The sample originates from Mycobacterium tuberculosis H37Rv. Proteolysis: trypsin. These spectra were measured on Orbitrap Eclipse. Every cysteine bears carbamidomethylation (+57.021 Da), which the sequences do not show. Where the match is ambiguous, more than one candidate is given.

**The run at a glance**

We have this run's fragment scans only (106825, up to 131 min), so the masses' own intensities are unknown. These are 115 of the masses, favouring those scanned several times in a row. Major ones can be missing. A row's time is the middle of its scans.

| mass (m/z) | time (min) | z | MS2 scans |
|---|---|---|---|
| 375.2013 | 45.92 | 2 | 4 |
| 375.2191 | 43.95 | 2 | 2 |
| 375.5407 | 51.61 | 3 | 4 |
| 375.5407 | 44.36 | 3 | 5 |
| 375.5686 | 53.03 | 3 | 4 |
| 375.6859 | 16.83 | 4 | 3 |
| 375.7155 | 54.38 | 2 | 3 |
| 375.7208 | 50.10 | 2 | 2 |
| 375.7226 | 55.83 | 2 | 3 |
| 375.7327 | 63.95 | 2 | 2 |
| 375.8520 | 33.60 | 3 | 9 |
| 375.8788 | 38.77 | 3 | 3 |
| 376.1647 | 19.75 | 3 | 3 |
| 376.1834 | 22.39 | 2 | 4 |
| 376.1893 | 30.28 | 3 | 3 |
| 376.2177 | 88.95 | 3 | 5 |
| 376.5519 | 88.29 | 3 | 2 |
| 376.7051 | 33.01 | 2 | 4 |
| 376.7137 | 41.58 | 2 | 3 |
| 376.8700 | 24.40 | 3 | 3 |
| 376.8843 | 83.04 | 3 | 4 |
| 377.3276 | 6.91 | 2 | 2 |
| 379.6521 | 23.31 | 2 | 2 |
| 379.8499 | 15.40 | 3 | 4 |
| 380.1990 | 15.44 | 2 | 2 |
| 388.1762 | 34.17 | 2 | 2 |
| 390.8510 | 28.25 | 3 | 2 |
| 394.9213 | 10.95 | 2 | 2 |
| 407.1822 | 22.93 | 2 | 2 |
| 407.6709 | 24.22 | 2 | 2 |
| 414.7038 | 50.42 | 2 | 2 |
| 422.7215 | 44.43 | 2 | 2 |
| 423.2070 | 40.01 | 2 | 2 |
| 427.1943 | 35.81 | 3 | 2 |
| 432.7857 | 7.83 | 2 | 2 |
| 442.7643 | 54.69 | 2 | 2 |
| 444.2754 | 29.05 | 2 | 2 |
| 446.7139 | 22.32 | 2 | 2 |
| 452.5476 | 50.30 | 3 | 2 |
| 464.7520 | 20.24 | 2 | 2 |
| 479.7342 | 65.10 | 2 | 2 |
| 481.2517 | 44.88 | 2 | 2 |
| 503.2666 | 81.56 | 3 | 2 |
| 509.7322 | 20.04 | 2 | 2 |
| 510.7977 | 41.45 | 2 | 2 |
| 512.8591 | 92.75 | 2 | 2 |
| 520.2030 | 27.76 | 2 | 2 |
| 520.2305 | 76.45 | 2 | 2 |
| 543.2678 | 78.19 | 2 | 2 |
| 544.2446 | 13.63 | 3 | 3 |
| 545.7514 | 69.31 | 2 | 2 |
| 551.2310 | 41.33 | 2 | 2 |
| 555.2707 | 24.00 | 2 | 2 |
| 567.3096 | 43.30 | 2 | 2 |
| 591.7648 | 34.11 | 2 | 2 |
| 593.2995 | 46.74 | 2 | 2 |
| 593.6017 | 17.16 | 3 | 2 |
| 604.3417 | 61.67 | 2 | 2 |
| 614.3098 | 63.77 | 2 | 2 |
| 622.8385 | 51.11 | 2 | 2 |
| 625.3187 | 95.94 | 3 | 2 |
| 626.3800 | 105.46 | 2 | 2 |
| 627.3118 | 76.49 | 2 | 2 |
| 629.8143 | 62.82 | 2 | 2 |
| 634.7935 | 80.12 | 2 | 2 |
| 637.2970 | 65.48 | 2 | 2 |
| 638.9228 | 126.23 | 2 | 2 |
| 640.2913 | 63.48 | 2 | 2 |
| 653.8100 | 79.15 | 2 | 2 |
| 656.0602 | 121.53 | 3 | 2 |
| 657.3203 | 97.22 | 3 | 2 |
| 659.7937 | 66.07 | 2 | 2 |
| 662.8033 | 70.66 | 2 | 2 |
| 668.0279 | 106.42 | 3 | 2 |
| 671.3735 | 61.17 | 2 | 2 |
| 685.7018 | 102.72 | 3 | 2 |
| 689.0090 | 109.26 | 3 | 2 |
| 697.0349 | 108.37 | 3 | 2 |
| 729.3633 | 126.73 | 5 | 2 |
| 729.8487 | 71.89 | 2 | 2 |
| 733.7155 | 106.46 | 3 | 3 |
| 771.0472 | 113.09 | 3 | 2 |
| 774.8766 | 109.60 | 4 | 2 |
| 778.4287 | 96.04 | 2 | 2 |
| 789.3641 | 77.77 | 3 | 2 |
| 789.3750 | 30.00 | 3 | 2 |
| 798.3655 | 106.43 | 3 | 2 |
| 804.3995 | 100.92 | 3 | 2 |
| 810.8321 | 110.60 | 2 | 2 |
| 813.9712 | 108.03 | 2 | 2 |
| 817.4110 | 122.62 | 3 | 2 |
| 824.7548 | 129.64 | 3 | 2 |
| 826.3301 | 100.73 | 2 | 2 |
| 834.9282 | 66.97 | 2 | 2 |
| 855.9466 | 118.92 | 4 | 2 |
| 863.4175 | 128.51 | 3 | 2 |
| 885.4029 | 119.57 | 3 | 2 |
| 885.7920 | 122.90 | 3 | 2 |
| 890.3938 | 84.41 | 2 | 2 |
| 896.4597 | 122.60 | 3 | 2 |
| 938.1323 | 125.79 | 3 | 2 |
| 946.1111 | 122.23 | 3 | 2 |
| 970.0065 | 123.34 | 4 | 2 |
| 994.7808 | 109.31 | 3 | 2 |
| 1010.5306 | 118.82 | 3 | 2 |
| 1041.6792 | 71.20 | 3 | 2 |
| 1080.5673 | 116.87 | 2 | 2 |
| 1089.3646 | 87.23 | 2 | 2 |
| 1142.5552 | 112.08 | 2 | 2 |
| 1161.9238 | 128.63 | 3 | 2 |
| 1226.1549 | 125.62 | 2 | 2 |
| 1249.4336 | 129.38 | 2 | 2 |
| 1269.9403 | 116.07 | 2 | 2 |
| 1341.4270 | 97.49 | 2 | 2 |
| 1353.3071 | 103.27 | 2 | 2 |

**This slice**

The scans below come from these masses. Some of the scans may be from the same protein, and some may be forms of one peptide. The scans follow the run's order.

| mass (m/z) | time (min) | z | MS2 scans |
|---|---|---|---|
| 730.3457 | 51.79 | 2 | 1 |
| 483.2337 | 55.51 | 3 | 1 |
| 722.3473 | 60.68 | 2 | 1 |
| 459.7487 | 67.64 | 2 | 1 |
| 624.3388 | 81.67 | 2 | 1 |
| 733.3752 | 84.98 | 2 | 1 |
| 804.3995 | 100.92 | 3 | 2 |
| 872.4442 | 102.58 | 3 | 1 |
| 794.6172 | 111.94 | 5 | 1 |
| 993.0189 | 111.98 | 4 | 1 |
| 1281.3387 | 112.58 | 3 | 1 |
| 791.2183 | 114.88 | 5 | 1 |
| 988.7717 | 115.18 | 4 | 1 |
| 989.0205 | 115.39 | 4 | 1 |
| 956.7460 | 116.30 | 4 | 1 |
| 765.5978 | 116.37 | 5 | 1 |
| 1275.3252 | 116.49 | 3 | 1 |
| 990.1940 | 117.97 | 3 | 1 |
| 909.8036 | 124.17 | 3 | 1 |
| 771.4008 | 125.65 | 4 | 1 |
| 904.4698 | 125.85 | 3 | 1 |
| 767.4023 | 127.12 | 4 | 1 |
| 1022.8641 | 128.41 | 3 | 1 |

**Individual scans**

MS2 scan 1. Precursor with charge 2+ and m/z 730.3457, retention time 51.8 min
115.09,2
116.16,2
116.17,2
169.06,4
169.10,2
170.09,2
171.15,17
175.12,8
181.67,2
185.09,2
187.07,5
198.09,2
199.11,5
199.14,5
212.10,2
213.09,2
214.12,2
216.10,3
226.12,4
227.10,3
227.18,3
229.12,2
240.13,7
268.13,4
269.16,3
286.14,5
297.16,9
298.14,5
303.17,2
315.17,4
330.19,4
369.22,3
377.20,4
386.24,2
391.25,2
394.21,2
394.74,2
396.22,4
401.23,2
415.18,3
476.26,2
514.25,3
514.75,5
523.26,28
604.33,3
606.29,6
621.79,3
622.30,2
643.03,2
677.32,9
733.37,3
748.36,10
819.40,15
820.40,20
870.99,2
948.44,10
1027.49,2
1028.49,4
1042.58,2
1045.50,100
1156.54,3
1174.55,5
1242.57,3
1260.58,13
Best candidate: EGVEPQSEQVW(ox)R (0.90)
Explained peaks:
  175.12 y1
  377.20 y2
  476.26 y3
  604.33 y4
  733.37 y5
  820.40 y6
  948.44 y7
  1045.50 y8
  523.26 y8^2+
  1174.55 y9
  187.07 b2
  286.14 b3
  415.18 b4
  1027.49 y8-H2O
  1028.49 y8-NH3
  514.25 y8-H2O^2+
  514.75 y8-NH3^2+
  1156.54 y9-H2O
  169.06 b2-H2O
  268.13 b3-H2O
  198.09 QS-H2O internal
  199.11 EP-CO internal
  216.10 QS internal
  226.12 PQ internal
  227.10 EP internal
  229.12 VE internal

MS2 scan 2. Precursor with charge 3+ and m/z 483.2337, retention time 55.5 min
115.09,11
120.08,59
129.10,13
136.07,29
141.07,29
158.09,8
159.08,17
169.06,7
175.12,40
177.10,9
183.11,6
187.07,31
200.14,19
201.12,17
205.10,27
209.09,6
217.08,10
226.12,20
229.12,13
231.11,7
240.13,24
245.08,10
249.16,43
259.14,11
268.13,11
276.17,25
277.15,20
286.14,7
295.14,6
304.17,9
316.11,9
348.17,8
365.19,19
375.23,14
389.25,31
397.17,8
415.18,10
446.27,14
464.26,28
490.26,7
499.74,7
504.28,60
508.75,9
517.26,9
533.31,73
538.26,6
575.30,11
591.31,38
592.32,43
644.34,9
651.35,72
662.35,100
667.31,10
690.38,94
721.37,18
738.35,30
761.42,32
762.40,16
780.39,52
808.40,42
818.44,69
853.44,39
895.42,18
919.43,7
Against scan 1, this peptide measures about 12.00 Da lighter. The peaks in common include that scan's b2, b3, b4 and y1. Moved by the same mass: that scan's y2 to 365.19, y3 to 464.26, y4 to 592.32, y5 to 721.37, y6 to 808.40.
Best candidate: EGVEPQSEQVW(kyn)R (0.90)
Explained peaks:
  175.12 y1
  365.19 y2
  464.26 y3
  592.32 y4
  721.37 y5
  808.40 y6
  517.26 y8^2+
  187.07 b2
  286.14 b3
  415.18 b4
  158.09 y1-NH3
  348.17 y2-NH3
  575.30 y4-NH3
  919.43 y7-NH3
  508.75 y8-NH3^2+
  169.06 b2-H2O
  268.13 b3-H2O
  397.17 b4-H2O
  159.08 a2

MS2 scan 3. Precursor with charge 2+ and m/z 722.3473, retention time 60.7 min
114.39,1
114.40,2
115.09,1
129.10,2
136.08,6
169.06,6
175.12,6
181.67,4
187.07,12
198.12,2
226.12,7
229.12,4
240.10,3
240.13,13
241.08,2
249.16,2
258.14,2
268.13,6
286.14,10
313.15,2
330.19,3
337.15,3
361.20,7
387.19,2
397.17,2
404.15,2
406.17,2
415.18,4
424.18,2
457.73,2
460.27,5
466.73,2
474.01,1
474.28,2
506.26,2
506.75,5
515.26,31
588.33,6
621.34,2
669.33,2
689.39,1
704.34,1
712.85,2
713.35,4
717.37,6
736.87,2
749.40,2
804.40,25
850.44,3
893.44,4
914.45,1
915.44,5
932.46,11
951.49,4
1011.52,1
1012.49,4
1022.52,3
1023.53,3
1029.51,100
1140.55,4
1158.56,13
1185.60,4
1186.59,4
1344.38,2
Compared with scan 2, the neutral mass is about 4.00 Da lighter. Shared peaks include scan 2's b2, b3, b4 and y1. Moved by the same mass: scan 2's y2 to 361.20, y3 to 460.27, y4 to 588.33, y5 to 717.37, y6 to 804.40.
Best candidate: EGVEPQSEQVWR (0.99)
Explained peaks:
  175.12 y1
  361.20 y2
  460.27 y3
  588.33 y4
  717.37 y5
  804.40 y6
  932.46 y7
  466.73 y7^2+
  1029.51 y8
  515.26 y8^2+
  1158.56 y9
  187.07 b2
  286.14 b3
  415.18 b4
  914.45 y7-H2O
  915.44 y7-NH3
  457.73 y7-H2O^2+
  1012.49 y8-NH3
  506.26 y8-H2O^2+
  506.75 y8-NH3^2+
  1140.55 y9-H2O
  169.06 b2-H2O
  268.13 b3-H2O
  397.17 b4-H2O
  258.14 a3
  387.19 a4
  713.35 precursor-H2O^2+
  198.12 PQ-CO internal
  226.12 PQ internal
  229.12 VE internal
  313.15 PQS internal
  669.33 PQSEQV internal

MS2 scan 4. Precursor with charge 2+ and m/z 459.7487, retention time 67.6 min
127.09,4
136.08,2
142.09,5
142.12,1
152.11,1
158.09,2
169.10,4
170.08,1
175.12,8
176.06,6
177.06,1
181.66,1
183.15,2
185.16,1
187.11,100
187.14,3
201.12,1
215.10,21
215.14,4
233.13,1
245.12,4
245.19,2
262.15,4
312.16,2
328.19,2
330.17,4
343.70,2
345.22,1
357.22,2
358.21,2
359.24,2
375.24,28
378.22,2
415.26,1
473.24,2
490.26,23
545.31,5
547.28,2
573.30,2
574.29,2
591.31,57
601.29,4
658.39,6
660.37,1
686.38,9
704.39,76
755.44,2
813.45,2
Best candidate: DVLTDLSR (0.99)
Explained peaks:
  175.12 y1
  262.15 y2
  375.24 y3
  490.26 y4
  591.31 y5
  704.39 y6
  215.10 b2
  328.19 b3
  158.09 y1-NH3
  245.12 y2-NH3
  357.22 y3-H2O
  358.21 y3-NH3
  473.24 y4-NH3
  573.30 y5-H2O
  574.29 y5-NH3
  686.38 y6-H2O
  343.70 y6-H2O^2+
  187.11 a2
  187.14 LT-CO internal
  201.12 LS internal
  215.14 LT internal
  312.16 LTD-H2O internal
  330.17 LTD internal
Likely co-fragmented peptide: YPLADALR, 2+, precursor 459.76. Ions: y3 359.24, y5 545.31, y6 658.39, y7 755.44

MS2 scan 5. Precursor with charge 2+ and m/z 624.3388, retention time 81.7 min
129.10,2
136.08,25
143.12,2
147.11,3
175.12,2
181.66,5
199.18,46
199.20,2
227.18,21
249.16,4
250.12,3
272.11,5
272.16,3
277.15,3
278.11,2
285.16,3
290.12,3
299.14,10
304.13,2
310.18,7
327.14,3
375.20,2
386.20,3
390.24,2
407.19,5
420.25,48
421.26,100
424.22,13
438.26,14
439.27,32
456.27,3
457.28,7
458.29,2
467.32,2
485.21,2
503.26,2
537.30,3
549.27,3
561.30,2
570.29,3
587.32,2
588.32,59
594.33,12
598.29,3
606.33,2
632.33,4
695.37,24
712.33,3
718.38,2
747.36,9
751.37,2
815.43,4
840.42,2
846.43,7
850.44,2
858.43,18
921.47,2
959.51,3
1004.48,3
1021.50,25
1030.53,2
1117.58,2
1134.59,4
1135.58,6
Best candidate: ILYYTGINYK (0.99)
Explained peaks:
  147.11 y1
  310.18 y2
  424.22 y3
  537.30 y4
  594.33 y5
  695.37 y6
  858.43 y7
  1021.50 y8
  1134.59 y9
  227.18 b2
  390.24 b3
  129.10 y1-H2O
  407.19 y3-NH3
  840.42 y7-H2O
  1004.48 y8-NH3
  921.47 b8-NH3
  199.18 a2
  272.16 TGI internal
  285.16 GIN internal
  386.20 TGIN internal
  136.08 imm Y
  1135.58 y9 iso1
Likely co-fragmented peptide: MSALVDASDALR, 2+, precursor 624.82. Ions: y1 175.12, b3 290.12, y5 561.30, y6 632.33, y7 747.36, y8 846.43, y11 1117.58

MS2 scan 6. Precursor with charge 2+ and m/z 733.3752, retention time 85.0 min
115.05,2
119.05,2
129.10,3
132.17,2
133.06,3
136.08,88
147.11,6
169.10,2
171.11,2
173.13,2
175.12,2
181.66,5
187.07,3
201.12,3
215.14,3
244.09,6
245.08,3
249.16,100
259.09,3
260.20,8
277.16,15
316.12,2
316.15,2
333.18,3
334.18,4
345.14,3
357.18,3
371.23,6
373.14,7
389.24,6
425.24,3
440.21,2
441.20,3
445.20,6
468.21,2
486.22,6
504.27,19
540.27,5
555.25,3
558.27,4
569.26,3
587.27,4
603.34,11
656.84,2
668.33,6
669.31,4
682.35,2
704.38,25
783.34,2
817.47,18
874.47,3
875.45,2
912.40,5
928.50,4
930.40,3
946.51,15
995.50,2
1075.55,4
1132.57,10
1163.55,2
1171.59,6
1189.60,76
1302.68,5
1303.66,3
Best candidate: YLGGEELTVDEIK (0.99)
Explained peaks:
  147.11 y1
  260.20 y2
  389.24 y3
  504.27 y4
  603.34 y5
  704.38 y6
  817.47 y7
  946.51 y8
  1075.55 y9
  1132.57 y10
  1189.60 y11
  1302.68 y12
  277.16 b2
  334.18 b3
  129.10 y1-H2O
  371.23 y3-H2O
  928.50 y8-H2O
  558.27 y10-NH3^2+
  1171.59 y11-H2O
  249.16 a2
  115.05 GG internal
  171.11 LG internal
  173.13 TV-CO internal
  187.07 GE internal
  201.12 TV internal
  215.14 LT internal
  244.09 GGE internal
  245.08 DE internal
  259.09 EE internal
  316.12 GEE internal
  316.15 TVD internal
  357.18 LGGE internal
  373.14 GGEE internal
  445.20 TVDE internal
  136.08 imm Y

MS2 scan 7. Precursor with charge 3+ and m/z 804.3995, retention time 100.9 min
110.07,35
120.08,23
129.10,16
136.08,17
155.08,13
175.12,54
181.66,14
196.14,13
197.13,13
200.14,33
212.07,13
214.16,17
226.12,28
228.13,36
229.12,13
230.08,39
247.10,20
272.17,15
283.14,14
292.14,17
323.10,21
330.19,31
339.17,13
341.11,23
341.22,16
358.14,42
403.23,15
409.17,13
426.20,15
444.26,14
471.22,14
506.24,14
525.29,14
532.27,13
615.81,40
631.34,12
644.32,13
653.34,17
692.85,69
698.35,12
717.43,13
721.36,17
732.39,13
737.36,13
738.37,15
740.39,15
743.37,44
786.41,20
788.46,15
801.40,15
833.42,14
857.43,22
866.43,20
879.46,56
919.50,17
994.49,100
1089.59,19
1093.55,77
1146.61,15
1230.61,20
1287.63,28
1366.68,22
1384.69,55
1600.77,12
Best candidate: DNQLNIIDTPGHVDFTVEVER (0.99)
Explained peaks:
  175.12 y1
  403.23 y3
  532.27 y4
  631.34 y5
  732.39 y6
  879.46 y7
  994.49 y8
  1093.55 y9
  1230.61 y10
  615.81 y10^2+
  1287.63 y11
  644.32 y11^2+
  1384.69 y12
  692.85 y12^2+
  743.37 y13^2+
  1600.77 y14
  857.43 y15^2+
  230.08 b2
  358.14 b3
  471.22 b4
  698.35 b6
  1366.68 y12-H2O
  212.07 b2-H2O
  341.11 b3-NH3
  155.08 PG internal
  200.14 LN-CO internal
  228.13 LN internal
  229.12 ID internal
  292.14 PGH internal
  341.22 LNI internal
  506.24 PGHVD internal
  110.07 imm H
  120.08 imm F

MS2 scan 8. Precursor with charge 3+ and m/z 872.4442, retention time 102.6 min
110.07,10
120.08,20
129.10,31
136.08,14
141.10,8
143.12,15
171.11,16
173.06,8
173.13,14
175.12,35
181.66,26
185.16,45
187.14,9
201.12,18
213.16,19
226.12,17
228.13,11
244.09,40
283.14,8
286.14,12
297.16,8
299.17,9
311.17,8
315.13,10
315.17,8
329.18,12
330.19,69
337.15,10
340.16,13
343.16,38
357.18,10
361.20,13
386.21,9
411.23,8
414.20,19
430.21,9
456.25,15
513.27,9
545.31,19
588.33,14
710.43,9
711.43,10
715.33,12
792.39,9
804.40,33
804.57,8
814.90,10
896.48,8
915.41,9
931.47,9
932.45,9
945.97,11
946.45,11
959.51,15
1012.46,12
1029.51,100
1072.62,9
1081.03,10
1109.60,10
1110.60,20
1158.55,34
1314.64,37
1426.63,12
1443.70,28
Relative to scan 3, the neutral mass is about 1171.63 Da heavier. Shared peaks include that scan's y1, y2, y4, y6, y7, y8 and y9.
Best candidate: VLDGAVAVFDGKEGVEPQSEQVWR (0.99)
Explained peaks:
  175.12 y1
  361.20 y2
  588.33 y4
  804.40 y6
  932.45 y7
  1029.51 y8
  1158.55 y9
  1314.64 y11
  1443.70 y12
  814.90 y14^2+
  213.16 b2
  456.25 b5
  185.16 a2
  228.13 GAV internal
  244.09 DGA internal
  286.14 LDG internal
  297.16 GKE-H2O internal
  299.17 GAVA internal
  315.17 GKE internal
  343.16 DGAV internal
  357.18 EQV internal
  120.08 imm F

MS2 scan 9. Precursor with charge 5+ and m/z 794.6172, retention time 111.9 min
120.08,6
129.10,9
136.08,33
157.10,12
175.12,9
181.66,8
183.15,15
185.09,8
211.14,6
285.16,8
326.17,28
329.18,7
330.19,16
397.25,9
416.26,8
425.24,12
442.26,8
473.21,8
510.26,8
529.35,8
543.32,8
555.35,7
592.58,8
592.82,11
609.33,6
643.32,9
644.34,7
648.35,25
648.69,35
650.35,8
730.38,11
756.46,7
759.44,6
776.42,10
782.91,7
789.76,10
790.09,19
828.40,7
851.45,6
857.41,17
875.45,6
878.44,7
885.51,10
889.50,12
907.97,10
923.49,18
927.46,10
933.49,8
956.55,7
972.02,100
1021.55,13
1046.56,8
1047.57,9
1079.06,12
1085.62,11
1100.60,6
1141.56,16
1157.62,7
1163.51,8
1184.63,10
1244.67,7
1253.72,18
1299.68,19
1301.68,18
Best candidate: GVQPM(ox)LDAVVDYLPSPLDVPPAIGHAPAKEDEEVVRK selected as M+1 (0.90)
Explained peaks:
  759.44 y6
  1299.68 y11
  650.35 y11^2+
  782.91 y14^2+
  923.49 y17^2+
  972.02 y18^2+
  648.35 y18^3+
  1021.55 y19^2+
  1079.06 y20^2+
  789.76 y22^3+
  1047.57 y29^3+
  157.10 b2
  285.16 b3
  828.40 b8
  927.46 b9
  1141.56 b11
  1184.63 y10-H2O
  592.82 y10-H2O^2+
  129.10 a2
  183.15 LP-CO internal
  185.09 PS internal
  211.14 LP internal
  326.17 PLD internal
  329.18 AKE internal
  425.24 PLDV internal
  473.21 PM(ox)LD internal
  510.26 PSPLD internal
  609.33 PSPLDV internal
  136.08 imm Y
  648.69 y18^3+ iso1
  790.09 y22^3+ iso1

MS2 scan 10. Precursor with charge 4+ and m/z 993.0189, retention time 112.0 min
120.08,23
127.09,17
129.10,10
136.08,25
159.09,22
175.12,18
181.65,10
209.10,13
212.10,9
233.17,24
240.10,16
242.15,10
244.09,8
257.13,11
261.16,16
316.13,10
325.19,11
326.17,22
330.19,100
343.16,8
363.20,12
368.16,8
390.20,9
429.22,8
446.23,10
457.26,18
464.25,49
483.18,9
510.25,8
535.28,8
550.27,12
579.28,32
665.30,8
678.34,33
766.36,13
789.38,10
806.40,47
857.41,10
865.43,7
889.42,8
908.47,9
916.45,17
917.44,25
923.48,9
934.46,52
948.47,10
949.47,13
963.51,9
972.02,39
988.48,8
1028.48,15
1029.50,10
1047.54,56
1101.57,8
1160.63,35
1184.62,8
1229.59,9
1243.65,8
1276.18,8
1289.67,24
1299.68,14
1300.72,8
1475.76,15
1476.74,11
Best candidate: GVQPM(ox)LDAVVDYLPSPLDVPPAIGHAPAKEDEEVVRK selected as M+1 (0.60); or something else (0.40)
Explained peaks:
  1299.68 y11
  923.48 y17^2+
  972.02 y18^2+
  1276.18 y24^2+
  1047.54 y29^3+
  429.22 y7-NH3^2+
  1184.62 y10-H2O
  963.51 y18-NH3^2+
  129.10 a2
  136.08 imm Y

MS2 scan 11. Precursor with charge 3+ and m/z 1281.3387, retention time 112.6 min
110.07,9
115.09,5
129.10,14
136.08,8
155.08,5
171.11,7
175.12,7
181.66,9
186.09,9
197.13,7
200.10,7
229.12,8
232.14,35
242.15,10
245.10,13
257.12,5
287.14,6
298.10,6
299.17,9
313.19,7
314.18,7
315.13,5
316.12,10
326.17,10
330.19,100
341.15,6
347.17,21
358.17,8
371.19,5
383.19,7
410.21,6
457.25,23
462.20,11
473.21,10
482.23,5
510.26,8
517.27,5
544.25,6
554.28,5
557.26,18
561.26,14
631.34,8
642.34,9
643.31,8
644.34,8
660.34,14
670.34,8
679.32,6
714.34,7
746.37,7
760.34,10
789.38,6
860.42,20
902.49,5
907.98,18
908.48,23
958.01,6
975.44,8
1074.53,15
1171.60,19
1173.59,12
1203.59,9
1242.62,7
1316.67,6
Best candidate: GVQPM(ox)LDAVVDYLPSPLDVPPAIGHAPAKEDEEVVR selected as M+2 (0.35); or GVQ(deam)PM(ox)LDAVVDYLPSPLDVPPAIGHAPAKEDEEVVR selected as M+1 (0.25); or something else (0.40)
The extra dalton could be deamidation or an isotope peak.
Explained peaks, assuming the first:
  175.12 y1
  631.34 y5
  746.37 y6
  1074.53 y9
  1171.60 y10
  1242.62 y11
  907.98 y17^2+
  129.10 a2
  110.07 imm H
  136.08 imm Y
  908.48 y17^2+ iso1

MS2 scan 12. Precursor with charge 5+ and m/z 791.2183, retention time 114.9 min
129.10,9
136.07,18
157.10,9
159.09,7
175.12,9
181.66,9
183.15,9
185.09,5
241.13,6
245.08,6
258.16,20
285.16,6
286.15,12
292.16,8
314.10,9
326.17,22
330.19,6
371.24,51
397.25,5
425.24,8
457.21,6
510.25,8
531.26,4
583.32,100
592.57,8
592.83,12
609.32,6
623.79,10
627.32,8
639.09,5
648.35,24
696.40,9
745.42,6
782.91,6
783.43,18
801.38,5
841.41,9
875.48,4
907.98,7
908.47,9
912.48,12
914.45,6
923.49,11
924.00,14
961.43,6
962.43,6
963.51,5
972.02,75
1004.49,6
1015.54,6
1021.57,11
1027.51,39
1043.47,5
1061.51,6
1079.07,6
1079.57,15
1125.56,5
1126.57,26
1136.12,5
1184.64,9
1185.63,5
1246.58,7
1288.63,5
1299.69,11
Best candidate: GVQPMLDAVVDYLPSPLDVPPAIGHAPAKEDEEVVRK (0.90)
Explained peaks:
  292.16 y7^3+
  1299.69 y11
  782.91 y14^2+
  923.49 y17^2+
  972.02 y18^2+
  648.35 y18^3+
  1021.57 y19^2+
  1079.07 y20^2+
  157.10 b2
  285.16 b3
  1125.56 b11
  1288.63 b12
  1184.64 y10-H2O
  1185.63 y10-NH3
  592.83 y10-H2O^2+
  963.51 y18-NH3^2+
  129.10 a2
  326.17 PLD internal
  425.24 PLDV internal
  457.21 PMLD internal
  510.25 PSPLD internal
  627.32 PMLDAV internal
  136.07 imm Y
  924.00 y17^2+ iso1
  1079.57 y20^2+ iso1
Likely co-fragmented peptide: WVASVEELM(ox)NAVDESIPDPVR, 3+, precursor 791.39. Ions: y1 175.12, b2 286.15, y3 371.24, y5 583.32, b7 801.38, y8 912.48, y9 1027.51, y10 1126.57, b11 1246.58

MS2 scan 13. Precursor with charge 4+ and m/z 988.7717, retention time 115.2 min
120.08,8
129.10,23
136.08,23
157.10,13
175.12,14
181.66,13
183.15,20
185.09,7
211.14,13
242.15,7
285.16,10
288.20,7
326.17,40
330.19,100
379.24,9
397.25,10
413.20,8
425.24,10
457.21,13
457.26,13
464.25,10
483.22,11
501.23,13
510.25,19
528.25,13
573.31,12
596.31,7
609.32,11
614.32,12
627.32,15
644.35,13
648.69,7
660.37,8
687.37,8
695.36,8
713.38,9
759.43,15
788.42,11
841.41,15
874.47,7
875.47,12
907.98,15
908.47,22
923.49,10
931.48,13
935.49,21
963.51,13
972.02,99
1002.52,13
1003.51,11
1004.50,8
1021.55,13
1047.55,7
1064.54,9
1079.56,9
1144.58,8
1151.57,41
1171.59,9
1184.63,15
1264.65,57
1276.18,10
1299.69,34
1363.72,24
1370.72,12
Same neutral mass as scan 12, in a different charge state and at about the same time. Recurring here: that scan's b2, b3, y11, y17^2+, y18^2+ and y19^2+.
Best candidate: GVQPMLDAVVDYLPSPLDVPPAIGHAPAKEDEEVVRK (0.90)
Explained peaks:
  759.43 y6
  874.47 y7
  1003.51 y8
  1299.69 y11
  1370.72 y12
  923.49 y17^2+
  972.02 y18^2+
  1021.55 y19^2+
  1276.18 y24^2+
  1047.55 y29^3+
  157.10 b2
  285.16 b3
  1184.63 y10-H2O
  963.51 y18-NH3^2+
  129.10 a2
  242.15 AIG internal
  326.17 PLD internal
  379.24 PPAI internal
  413.20 SPLD internal
  425.24 PLDV internal
  510.25 PSPLD internal
  528.25 PMLDA internal
  573.31 PPAIGH internal
  609.32 PSPLDV internal
  627.32 PMLDAV internal
  136.08 imm Y

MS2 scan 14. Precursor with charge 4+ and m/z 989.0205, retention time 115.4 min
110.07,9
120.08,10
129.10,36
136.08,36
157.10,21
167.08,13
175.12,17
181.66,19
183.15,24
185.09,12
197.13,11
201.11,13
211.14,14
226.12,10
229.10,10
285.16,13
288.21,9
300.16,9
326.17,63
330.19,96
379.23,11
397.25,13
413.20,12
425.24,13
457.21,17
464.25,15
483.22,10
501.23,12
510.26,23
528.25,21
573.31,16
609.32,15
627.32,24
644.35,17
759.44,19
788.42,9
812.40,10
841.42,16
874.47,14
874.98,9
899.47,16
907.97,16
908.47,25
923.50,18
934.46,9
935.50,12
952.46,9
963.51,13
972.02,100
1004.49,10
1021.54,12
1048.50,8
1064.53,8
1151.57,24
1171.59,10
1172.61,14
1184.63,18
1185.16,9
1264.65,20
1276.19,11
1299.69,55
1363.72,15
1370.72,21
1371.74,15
Best candidate: GVQPMLDAVVDYLPSPLDVPPAIGHAPAKEDEEVVRK selected as M+1 (0.90)
Explained peaks:
  759.44 y6
  874.47 y7
  1299.69 y11
  1370.72 y12
  874.98 y16^2+
  923.50 y17^2+
  972.02 y18^2+
  1021.54 y19^2+
  1276.19 y24^2+
  157.10 b2
  285.16 b3
  812.40 b8
  1184.63 y10-H2O
  963.51 y18-NH3^2+
  129.10 a2
  300.16 LDA internal
  326.17 PLD internal
  379.23 PPAI internal
  413.20 SPLD internal
  425.24 PLDV internal
  457.21 PMLD internal
  510.26 PSPLD internal
  528.25 PMLDA internal
  573.31 PPAIGH internal
  627.32 PMLDAV internal
  110.07 imm H
  136.08 imm Y

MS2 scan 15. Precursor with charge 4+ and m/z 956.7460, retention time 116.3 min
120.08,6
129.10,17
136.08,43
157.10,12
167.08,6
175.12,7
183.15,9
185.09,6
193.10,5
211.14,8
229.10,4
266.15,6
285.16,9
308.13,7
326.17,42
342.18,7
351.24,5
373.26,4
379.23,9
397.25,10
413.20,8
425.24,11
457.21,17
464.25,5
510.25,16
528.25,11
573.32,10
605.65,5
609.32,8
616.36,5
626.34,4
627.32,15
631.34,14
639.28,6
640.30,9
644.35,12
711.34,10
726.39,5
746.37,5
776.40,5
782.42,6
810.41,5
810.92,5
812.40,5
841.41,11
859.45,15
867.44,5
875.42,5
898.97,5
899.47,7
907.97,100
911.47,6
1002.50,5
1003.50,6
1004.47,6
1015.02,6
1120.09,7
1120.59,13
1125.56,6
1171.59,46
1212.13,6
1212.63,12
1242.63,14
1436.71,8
Relative to scan 12, the neutral mass is about 128.10 Da lighter. Shared peaks include that scan's b2, b3 and b11. Moved by the same mass, divided by the ion's charge: that scan's y11 to 1171.59 (y10 here), y17^2+ to 859.45 (y16^2+ here), y18^2+ to 907.97 (y17^2+ here), y18^3+ to 605.65 (y17^3+ here), y20^2+ to 1015.02 (y19^2+ here).
Best candidate: GVQPMLDAVVDYLPSPLDVPPAIGHAPAKEDEEVVR (0.99)
Explained peaks:
  175.12 y1
  373.26 y3
  631.34 y5
  746.37 y6
  875.42 y7
  1003.50 y8
  1171.59 y10
  1242.63 y11
  1436.71 y13
  810.92 y15^2+
  859.45 y16^2+
  907.97 y17^2+
  605.65 y17^3+
  1015.02 y19^2+
  1120.09 y21^2+
  1212.13 y23^2+
  157.10 b2
  285.16 b3
  626.34 b6
  812.40 b8
  911.47 b9
  1125.56 b11
  898.97 y17-H2O^2+
  899.47 y17-NH3^2+
  129.10 a2
  167.08 PS-H2O internal
  183.15 LP-CO internal
  185.09 PS internal
  211.14 LP internal
  229.10 PM internal
  266.15 PPA internal
  326.17 PLD internal
  342.18 PML internal
  379.23 PPAI internal
  413.20 SPLD internal
  425.24 PLDV internal
  457.21 PMLD internal
  510.25 PSPLD internal
  528.25 PMLDA internal
  573.32 PPAIGH internal
  609.32 PSPLDV internal
  627.32 PMLDAV internal
  136.08 imm Y
  1120.59 y21^2+ iso1
  1212.63 y23^2+ iso1

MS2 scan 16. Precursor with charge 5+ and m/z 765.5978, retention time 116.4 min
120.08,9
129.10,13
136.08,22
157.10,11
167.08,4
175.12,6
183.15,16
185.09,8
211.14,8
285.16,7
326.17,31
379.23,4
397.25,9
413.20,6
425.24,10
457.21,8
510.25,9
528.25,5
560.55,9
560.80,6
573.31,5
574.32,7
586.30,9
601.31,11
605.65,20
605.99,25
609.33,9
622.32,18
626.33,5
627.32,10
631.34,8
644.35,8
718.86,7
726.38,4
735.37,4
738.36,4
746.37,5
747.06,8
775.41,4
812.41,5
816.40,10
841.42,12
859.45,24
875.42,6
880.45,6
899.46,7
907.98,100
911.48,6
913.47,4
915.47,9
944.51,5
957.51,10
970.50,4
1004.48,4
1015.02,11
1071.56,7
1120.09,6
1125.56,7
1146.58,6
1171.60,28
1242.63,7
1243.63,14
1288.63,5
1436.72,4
The same neutral mass as scan 15, at another charge and at about the same time. The peaks in common include that scan's y10, y11, y13, y16^2+, y17^2+, y17^3+, y19^2+ and y21^2+.
Best candidate: GVQPMLDAVVDYLPSPLDVPPAIGHAPAKEDEEVVR (0.99)
Explained peaks:
  175.12 y1
  631.34 y5
  746.37 y6
  875.42 y7
  1171.60 y10
  586.30 y10^2+
  1242.63 y11
  1436.72 y13
  718.86 y13^2+
  775.41 y14^2+
  859.45 y16^2+
  907.98 y17^2+
  605.65 y17^3+
  957.51 y18^2+
  1015.02 y19^2+
  1071.56 y20^2+
  1120.09 y21^2+
  747.06 y21^3+
  157.10 b2
  285.16 b3
  626.33 b6
  812.41 b8
  911.48 b9
  1125.56 b11
  1288.63 b12
  899.46 y17-NH3^2+
  129.10 a2
  167.08 PS-H2O internal
  183.15 LP-CO internal
  185.09 PS internal
  211.14 LP internal
  326.17 PLD internal
  379.23 PPAI internal
  413.20 SPLD internal
  425.24 PLDV internal
  457.21 PMLD internal
  510.25 PSPLD internal
  528.25 PMLDA internal
  609.33 PSPLDV internal
  627.32 PMLDAV internal
  136.08 imm Y
  605.99 y17^3+ iso1

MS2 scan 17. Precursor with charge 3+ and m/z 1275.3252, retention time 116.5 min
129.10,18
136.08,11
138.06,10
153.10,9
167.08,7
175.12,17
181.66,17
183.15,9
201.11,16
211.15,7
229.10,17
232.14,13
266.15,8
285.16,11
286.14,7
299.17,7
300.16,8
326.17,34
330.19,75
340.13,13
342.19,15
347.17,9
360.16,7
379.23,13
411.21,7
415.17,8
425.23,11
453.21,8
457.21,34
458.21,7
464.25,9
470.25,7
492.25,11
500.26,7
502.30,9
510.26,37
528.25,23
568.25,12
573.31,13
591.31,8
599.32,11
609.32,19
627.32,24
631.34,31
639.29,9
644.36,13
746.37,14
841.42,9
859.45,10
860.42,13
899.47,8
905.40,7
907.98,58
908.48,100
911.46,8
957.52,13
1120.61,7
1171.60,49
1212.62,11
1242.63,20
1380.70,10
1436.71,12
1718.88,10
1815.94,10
Same neutral mass as scan 15, at another charge and at about the same time. Recurring here: that scan's y1, y5, y6, y10, y11, y13, y16^2+ and y17^2+.
Best candidate: GVQPMLDAVVDYLPSPLDVPPAIGHAPAKEDEEVVR (0.90)
Explained peaks:
  175.12 y1
  502.30 y4
  631.34 y5
  746.37 y6
  1171.60 y10
  1242.63 y11
  1436.71 y13
  859.45 y16^2+
  907.98 y17^2+
  957.52 y18^2+
  285.16 b3
  911.46 b9
  899.47 y17-NH3^2+
  129.10 a2
  266.15 PPA internal
  286.14 DAV internal
  300.16 LDA internal
  326.17 PLD internal
  342.19 PML internal
  360.16 MLD internal
  379.23 PPAI internal
  457.21 PMLD internal
  510.26 PSPLD internal
  528.25 PMLDA internal
  573.31 PPAIGH internal
  609.32 PSPLDV internal
  627.32 PMLDAV internal
  136.08 imm Y
  908.48 y17^2+ iso1

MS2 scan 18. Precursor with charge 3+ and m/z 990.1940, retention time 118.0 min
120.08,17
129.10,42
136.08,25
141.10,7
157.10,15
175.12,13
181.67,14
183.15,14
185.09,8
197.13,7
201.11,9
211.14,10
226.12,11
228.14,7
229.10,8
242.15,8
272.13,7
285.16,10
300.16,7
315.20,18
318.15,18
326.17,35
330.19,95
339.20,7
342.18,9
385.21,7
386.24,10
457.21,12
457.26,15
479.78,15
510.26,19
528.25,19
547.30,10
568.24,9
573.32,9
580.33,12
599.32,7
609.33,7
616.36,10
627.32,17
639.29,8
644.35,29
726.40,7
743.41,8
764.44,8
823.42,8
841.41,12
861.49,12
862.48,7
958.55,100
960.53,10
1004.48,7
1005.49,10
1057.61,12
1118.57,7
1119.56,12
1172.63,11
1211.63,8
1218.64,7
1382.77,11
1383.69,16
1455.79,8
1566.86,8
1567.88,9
Best candidate: GVQPMLDAVVDYLPSPLDVPPAIGHAPAK selected as M+1 (0.90)
Explained peaks:
  315.20 y3
  386.24 y4
  580.33 y6
  764.44 y8
  861.49 y9
  958.55 y10
  479.78 y10^2+
  1057.61 y11
  1172.63 y12
  1382.77 y14
  1566.86 y16
  1455.79 y28^2+
  157.10 b2
  285.16 b3
  726.40 y15-H2O^2+
  1383.69 b13-H2O
  129.10 a2
  242.15 AIG internal
  326.17 PLD internal
  339.20 PAIG internal
  342.18 PML internal
  385.21 DAVV internal
  510.26 PSPLD internal
  528.25 PMLDA internal
  547.30 PAIGHA internal
  573.32 PPAIGH internal
  136.08 imm Y

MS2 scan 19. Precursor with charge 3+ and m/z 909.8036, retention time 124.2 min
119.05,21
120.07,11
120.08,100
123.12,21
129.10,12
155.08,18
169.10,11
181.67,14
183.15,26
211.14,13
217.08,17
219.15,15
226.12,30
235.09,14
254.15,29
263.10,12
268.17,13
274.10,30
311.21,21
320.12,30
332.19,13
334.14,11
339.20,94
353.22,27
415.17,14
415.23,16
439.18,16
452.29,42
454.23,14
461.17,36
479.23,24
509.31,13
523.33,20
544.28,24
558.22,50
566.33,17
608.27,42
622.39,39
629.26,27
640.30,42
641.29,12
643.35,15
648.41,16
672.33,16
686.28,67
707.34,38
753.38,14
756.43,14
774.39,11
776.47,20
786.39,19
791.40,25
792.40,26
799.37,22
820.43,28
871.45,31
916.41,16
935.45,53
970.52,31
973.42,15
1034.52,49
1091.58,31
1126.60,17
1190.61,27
Best candidate: AVPIQLPVGAEADFEGVVDLVEM(ox)NAK (0.90)
Explained peaks:
  332.19 y3
  479.23 y4
  608.27 y5
  707.34 y6
  820.43 y7
  935.45 y8
  1034.52 y9
  1190.61 y11
  268.17 b3
  509.31 b5
  622.39 b6
  129.10 y1-H2O
  415.23 y4-CH4SO
  544.28 y5-CH4SO
  643.35 y6-CH4SO
  756.43 y7-CH4SO
  871.45 y8-CH4SO
  970.52 y9-CH4SO
  254.15 PVG internal
  334.14 ADF internal
  339.20 PIQ internal
  452.29 PIQL internal
  454.23 PVGAE internal
  648.41 PIQLPV internal
  120.08 imm F

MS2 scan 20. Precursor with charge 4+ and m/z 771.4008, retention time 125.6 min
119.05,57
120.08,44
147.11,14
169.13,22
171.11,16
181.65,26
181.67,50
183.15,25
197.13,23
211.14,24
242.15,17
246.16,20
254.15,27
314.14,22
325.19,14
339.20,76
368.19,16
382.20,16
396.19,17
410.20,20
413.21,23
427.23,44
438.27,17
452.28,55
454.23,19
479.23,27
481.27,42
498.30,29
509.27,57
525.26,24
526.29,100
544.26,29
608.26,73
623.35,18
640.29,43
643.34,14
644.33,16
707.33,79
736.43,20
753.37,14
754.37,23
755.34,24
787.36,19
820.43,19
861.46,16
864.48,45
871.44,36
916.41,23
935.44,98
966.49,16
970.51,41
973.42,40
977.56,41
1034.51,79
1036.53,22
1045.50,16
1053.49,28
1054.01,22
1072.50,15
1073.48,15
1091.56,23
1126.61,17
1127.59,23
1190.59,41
Relative to scan 19, the neutral mass is about 355.19 Da heavier. Recurring here: scan 19's y4, y5, y6, y7, y8, y9 and y11. Moved by the same mass: scan 19's b3 to 623.35 (b7 here), b5 to 864.48 (b9 here), b6 to 977.56 (b10 here).
Best candidate: LGANAVPIQLPVGAEADFEGVVDLVEM(ox)NAK (0.99)
Explained peaks:
  147.11 y1
  479.23 y4
  608.26 y5
  707.33 y6
  820.43 y7
  935.44 y8
  1034.51 y9
  1190.59 y11
  1053.49 y20^2+
  171.11 b2
  242.15 b3
  427.23 b5
  526.29 b6
  623.35 b7
  736.43 b8
  864.48 b9
  977.56 b10
  544.26 y5-CH4SO
  643.34 y6-CH4SO
  871.44 y8-CH4SO
  970.51 y9-CH4SO
  410.20 b5-NH3
  509.27 b6-NH3
  498.30 a6
  169.13 VP-CO internal
  183.15 PI-CO internal
  197.13 VP internal
  211.14 PI internal
  254.15 PVG internal
  314.14 GANA internal
  339.20 PIQ internal
  382.20 NAVP internal
  452.28 PIQL internal
  454.23 PVGAE internal
  525.26 PVGAEA internal
  120.08 imm F

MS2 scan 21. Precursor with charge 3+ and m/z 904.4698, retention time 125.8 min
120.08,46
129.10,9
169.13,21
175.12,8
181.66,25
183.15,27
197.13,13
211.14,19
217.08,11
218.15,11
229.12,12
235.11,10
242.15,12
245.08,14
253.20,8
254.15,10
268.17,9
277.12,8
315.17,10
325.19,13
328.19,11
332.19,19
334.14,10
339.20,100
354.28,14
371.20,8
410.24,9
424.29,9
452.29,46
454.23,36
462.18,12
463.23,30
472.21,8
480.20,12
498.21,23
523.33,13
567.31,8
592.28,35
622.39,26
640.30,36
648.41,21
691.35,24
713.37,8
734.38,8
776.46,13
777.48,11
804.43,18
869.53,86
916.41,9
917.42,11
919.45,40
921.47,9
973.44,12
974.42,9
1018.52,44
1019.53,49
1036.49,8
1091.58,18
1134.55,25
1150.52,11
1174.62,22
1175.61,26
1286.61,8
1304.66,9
Relative to scan 19, the neutral mass is about 16.00 Da lighter. Shared peaks include that scan's b3, b6 and y3. Moved by the same mass: scan 19's y4 to 463.23, y5 to 592.28, y6 to 691.35, y7 to 804.43, y8 to 919.45.
Best candidate: AVPIQLPVGAEADFEGVVDLVEMNAK (0.90)
Explained peaks:
  218.15 y2
  332.19 y3
  463.23 y4
  592.28 y5
  691.35 y6
  804.43 y7
  919.45 y8
  1018.52 y9
  1174.62 y11
  268.17 b3
  622.39 b6
  129.10 y1-H2O
  315.17 y3-NH3
  254.15 PVG internal
  325.19 PVGA internal
  328.19 VDL internal
  334.14 ADF internal
  339.20 PIQ internal
  371.20 GVVD internal
  452.29 PIQL internal
  454.23 PVGAE internal
  648.41 PIQLPV internal
  120.08 imm F
  1019.53 y9 iso1
  1175.61 y11 iso1

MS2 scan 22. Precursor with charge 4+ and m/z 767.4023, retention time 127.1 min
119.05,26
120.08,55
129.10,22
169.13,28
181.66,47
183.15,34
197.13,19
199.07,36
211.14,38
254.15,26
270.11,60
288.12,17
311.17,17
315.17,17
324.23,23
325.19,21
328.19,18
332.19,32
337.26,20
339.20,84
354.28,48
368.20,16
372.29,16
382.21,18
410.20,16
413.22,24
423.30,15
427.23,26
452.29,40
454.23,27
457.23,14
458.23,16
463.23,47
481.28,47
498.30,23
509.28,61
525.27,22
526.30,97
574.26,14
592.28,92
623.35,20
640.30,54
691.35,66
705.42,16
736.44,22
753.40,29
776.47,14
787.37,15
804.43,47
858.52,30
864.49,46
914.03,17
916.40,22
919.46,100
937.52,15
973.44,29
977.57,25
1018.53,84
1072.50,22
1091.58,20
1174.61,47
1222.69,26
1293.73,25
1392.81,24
Against scan 20, this peptide measures about 15.99 Da lighter. Recurring here: that scan's b5, b6, b7, b8, b9 and b10. Shifted by that mass: that scan's y4 to 463.23, y5 to 592.28, y6 to 691.35, y7 to 804.43, y8 to 919.46.
Best candidate: LGANAVPIQLPVGAEADFEGVVDLVEMNAK (0.90)
Explained peaks:
  332.19 y3
  463.23 y4
  592.28 y5
  691.35 y6
  804.43 y7
  919.46 y8
  1018.53 y9
  1174.61 y11
  427.23 b5
  526.30 b6
  623.35 b7
  736.44 b8
  864.49 b9
  977.57 b10
  129.10 y1-H2O
  315.17 y3-NH3
  574.26 y5-H2O
  410.20 b5-NH3
  509.28 b6-NH3
  498.30 a6
  169.13 VP-CO internal
  183.15 PI-CO internal
  197.13 VP internal
  211.14 PI internal
  254.15 PVG internal
  325.19 PVGA internal
  328.19 VDL internal
  339.20 PIQ internal
  382.21 NAVP internal
  452.29 PIQL internal
  454.23 PVGAE internal
  457.23 DLVE internal
  525.27 PVGAEA internal
  120.08 imm F

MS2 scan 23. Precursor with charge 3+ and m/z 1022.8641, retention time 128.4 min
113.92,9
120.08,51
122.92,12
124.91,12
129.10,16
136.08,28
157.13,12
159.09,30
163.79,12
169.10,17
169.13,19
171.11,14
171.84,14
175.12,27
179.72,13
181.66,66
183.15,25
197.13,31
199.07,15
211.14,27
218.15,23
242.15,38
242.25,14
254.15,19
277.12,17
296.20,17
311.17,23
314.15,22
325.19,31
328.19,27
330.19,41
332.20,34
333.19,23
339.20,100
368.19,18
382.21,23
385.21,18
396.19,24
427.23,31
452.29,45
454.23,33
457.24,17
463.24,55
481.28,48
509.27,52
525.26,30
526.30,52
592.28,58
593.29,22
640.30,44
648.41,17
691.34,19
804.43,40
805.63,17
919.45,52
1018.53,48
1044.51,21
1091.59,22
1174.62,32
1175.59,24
Same neutral mass as scan 22, in a different charge state. Shared peaks include that scan's y3, y4, y5, y6, y7, y8, y9 and y11.
Best candidate: LGANAVPIQLPVGAEADFEGVVDLVEMNAK (0.90)
Explained peaks:
  218.15 y2
  332.20 y3
  463.24 y4
  592.28 y5
  691.34 y6
  804.43 y7
  919.45 y8
  1018.53 y9
  1174.62 y11
  171.11 b2
  242.15 b3
  427.23 b5
  526.30 b6
  129.10 y1-H2O
  509.27 b6-NH3
  254.15 PVG internal
  314.15 GANA internal
  325.19 PVGA internal
  328.19 VDL internal
  339.20 PIQ internal
  382.21 NAVP internal
  452.29 PIQL internal
  454.23 PVGAE internal
  648.41 PIQLPV internal
  120.08 imm F

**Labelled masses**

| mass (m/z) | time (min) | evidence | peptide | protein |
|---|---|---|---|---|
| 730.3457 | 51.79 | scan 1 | EGVEPQSEQVW(ox)R | fusA |
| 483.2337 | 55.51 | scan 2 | EGVEPQSEQVW(kyn)R | fusA |
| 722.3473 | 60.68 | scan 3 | EGVEPQSEQVWR | fusA |
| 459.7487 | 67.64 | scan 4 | DVLTDLSR | fusA |
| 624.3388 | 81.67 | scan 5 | ILYYTGINYK | fusA |
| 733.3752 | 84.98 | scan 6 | YLGGEELTVDEIK | fusA |
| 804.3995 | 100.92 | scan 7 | DNQLNIIDTPGHVDFTVEVER | fusA |
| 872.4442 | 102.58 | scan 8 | VLDGAVAVFDGKEGVEPQSEQVWR | fusA |
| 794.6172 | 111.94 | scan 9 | GVQPM(ox)LDAVVDYLPSPLDVPPAIGHAPAKEDEEVVRK selected as M+1 | fusA |
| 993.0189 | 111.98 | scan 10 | GVQPM(ox)LDAVVDYLPSPLDVPPAIGHAPAKEDEEVVRK selected as M+1 (uncertain) | fusA, if the peptide is right |
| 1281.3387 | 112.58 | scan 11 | GVQPM(ox)LDAVVDYLPSPLDVPPAIGHAPAKEDEEVVR selected as M+2 (only a guess) | fusA, if the peptide is right |
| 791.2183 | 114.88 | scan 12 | GVQPMLDAVVDYLPSPLDVPPAIGHAPAKEDEEVVRK | fusA |
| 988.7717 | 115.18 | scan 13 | GVQPMLDAVVDYLPSPLDVPPAIGHAPAKEDEEVVRK | fusA |
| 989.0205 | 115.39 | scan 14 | GVQPMLDAVVDYLPSPLDVPPAIGHAPAKEDEEVVRK selected as M+1 | fusA |
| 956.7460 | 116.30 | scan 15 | GVQPMLDAVVDYLPSPLDVPPAIGHAPAKEDEEVVR | fusA |
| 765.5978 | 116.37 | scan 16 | GVQPMLDAVVDYLPSPLDVPPAIGHAPAKEDEEVVR | fusA |
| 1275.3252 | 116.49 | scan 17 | GVQPMLDAVVDYLPSPLDVPPAIGHAPAKEDEEVVR | fusA |
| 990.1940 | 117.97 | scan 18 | GVQPMLDAVVDYLPSPLDVPPAIGHAPAK selected as M+1 | fusA |
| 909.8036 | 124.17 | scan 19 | AVPIQLPVGAEADFEGVVDLVEM(ox)NAK | fusA |
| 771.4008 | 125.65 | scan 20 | LGANAVPIQLPVGAEADFEGVVDLVEM(ox)NAK | fusA |
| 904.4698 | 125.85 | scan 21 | AVPIQLPVGAEADFEGVVDLVEMNAK | fusA |
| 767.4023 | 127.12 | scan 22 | LGANAVPIQLPVGAEADFEGVVDLVEMNAK | fusA |
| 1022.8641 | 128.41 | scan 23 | LGANAVPIQLPVGAEADFEGVVDLVEMNAK | fusA |

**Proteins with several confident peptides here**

- Scans 1, 2, 3, 4, 5, 6, 7, 8, 9, 12, 13, 14, 15, 16, 17, 18, 19, 20, 21, 22 and 23: 11 peptides of Elongation factor G (fusA, P9WNM7). These scans cover residues 5-12, 33-42, 77-97, 101-124, 158-187, 234-246 and 271-307 of its 701 residues. Scans 10 and 11 may belong here too.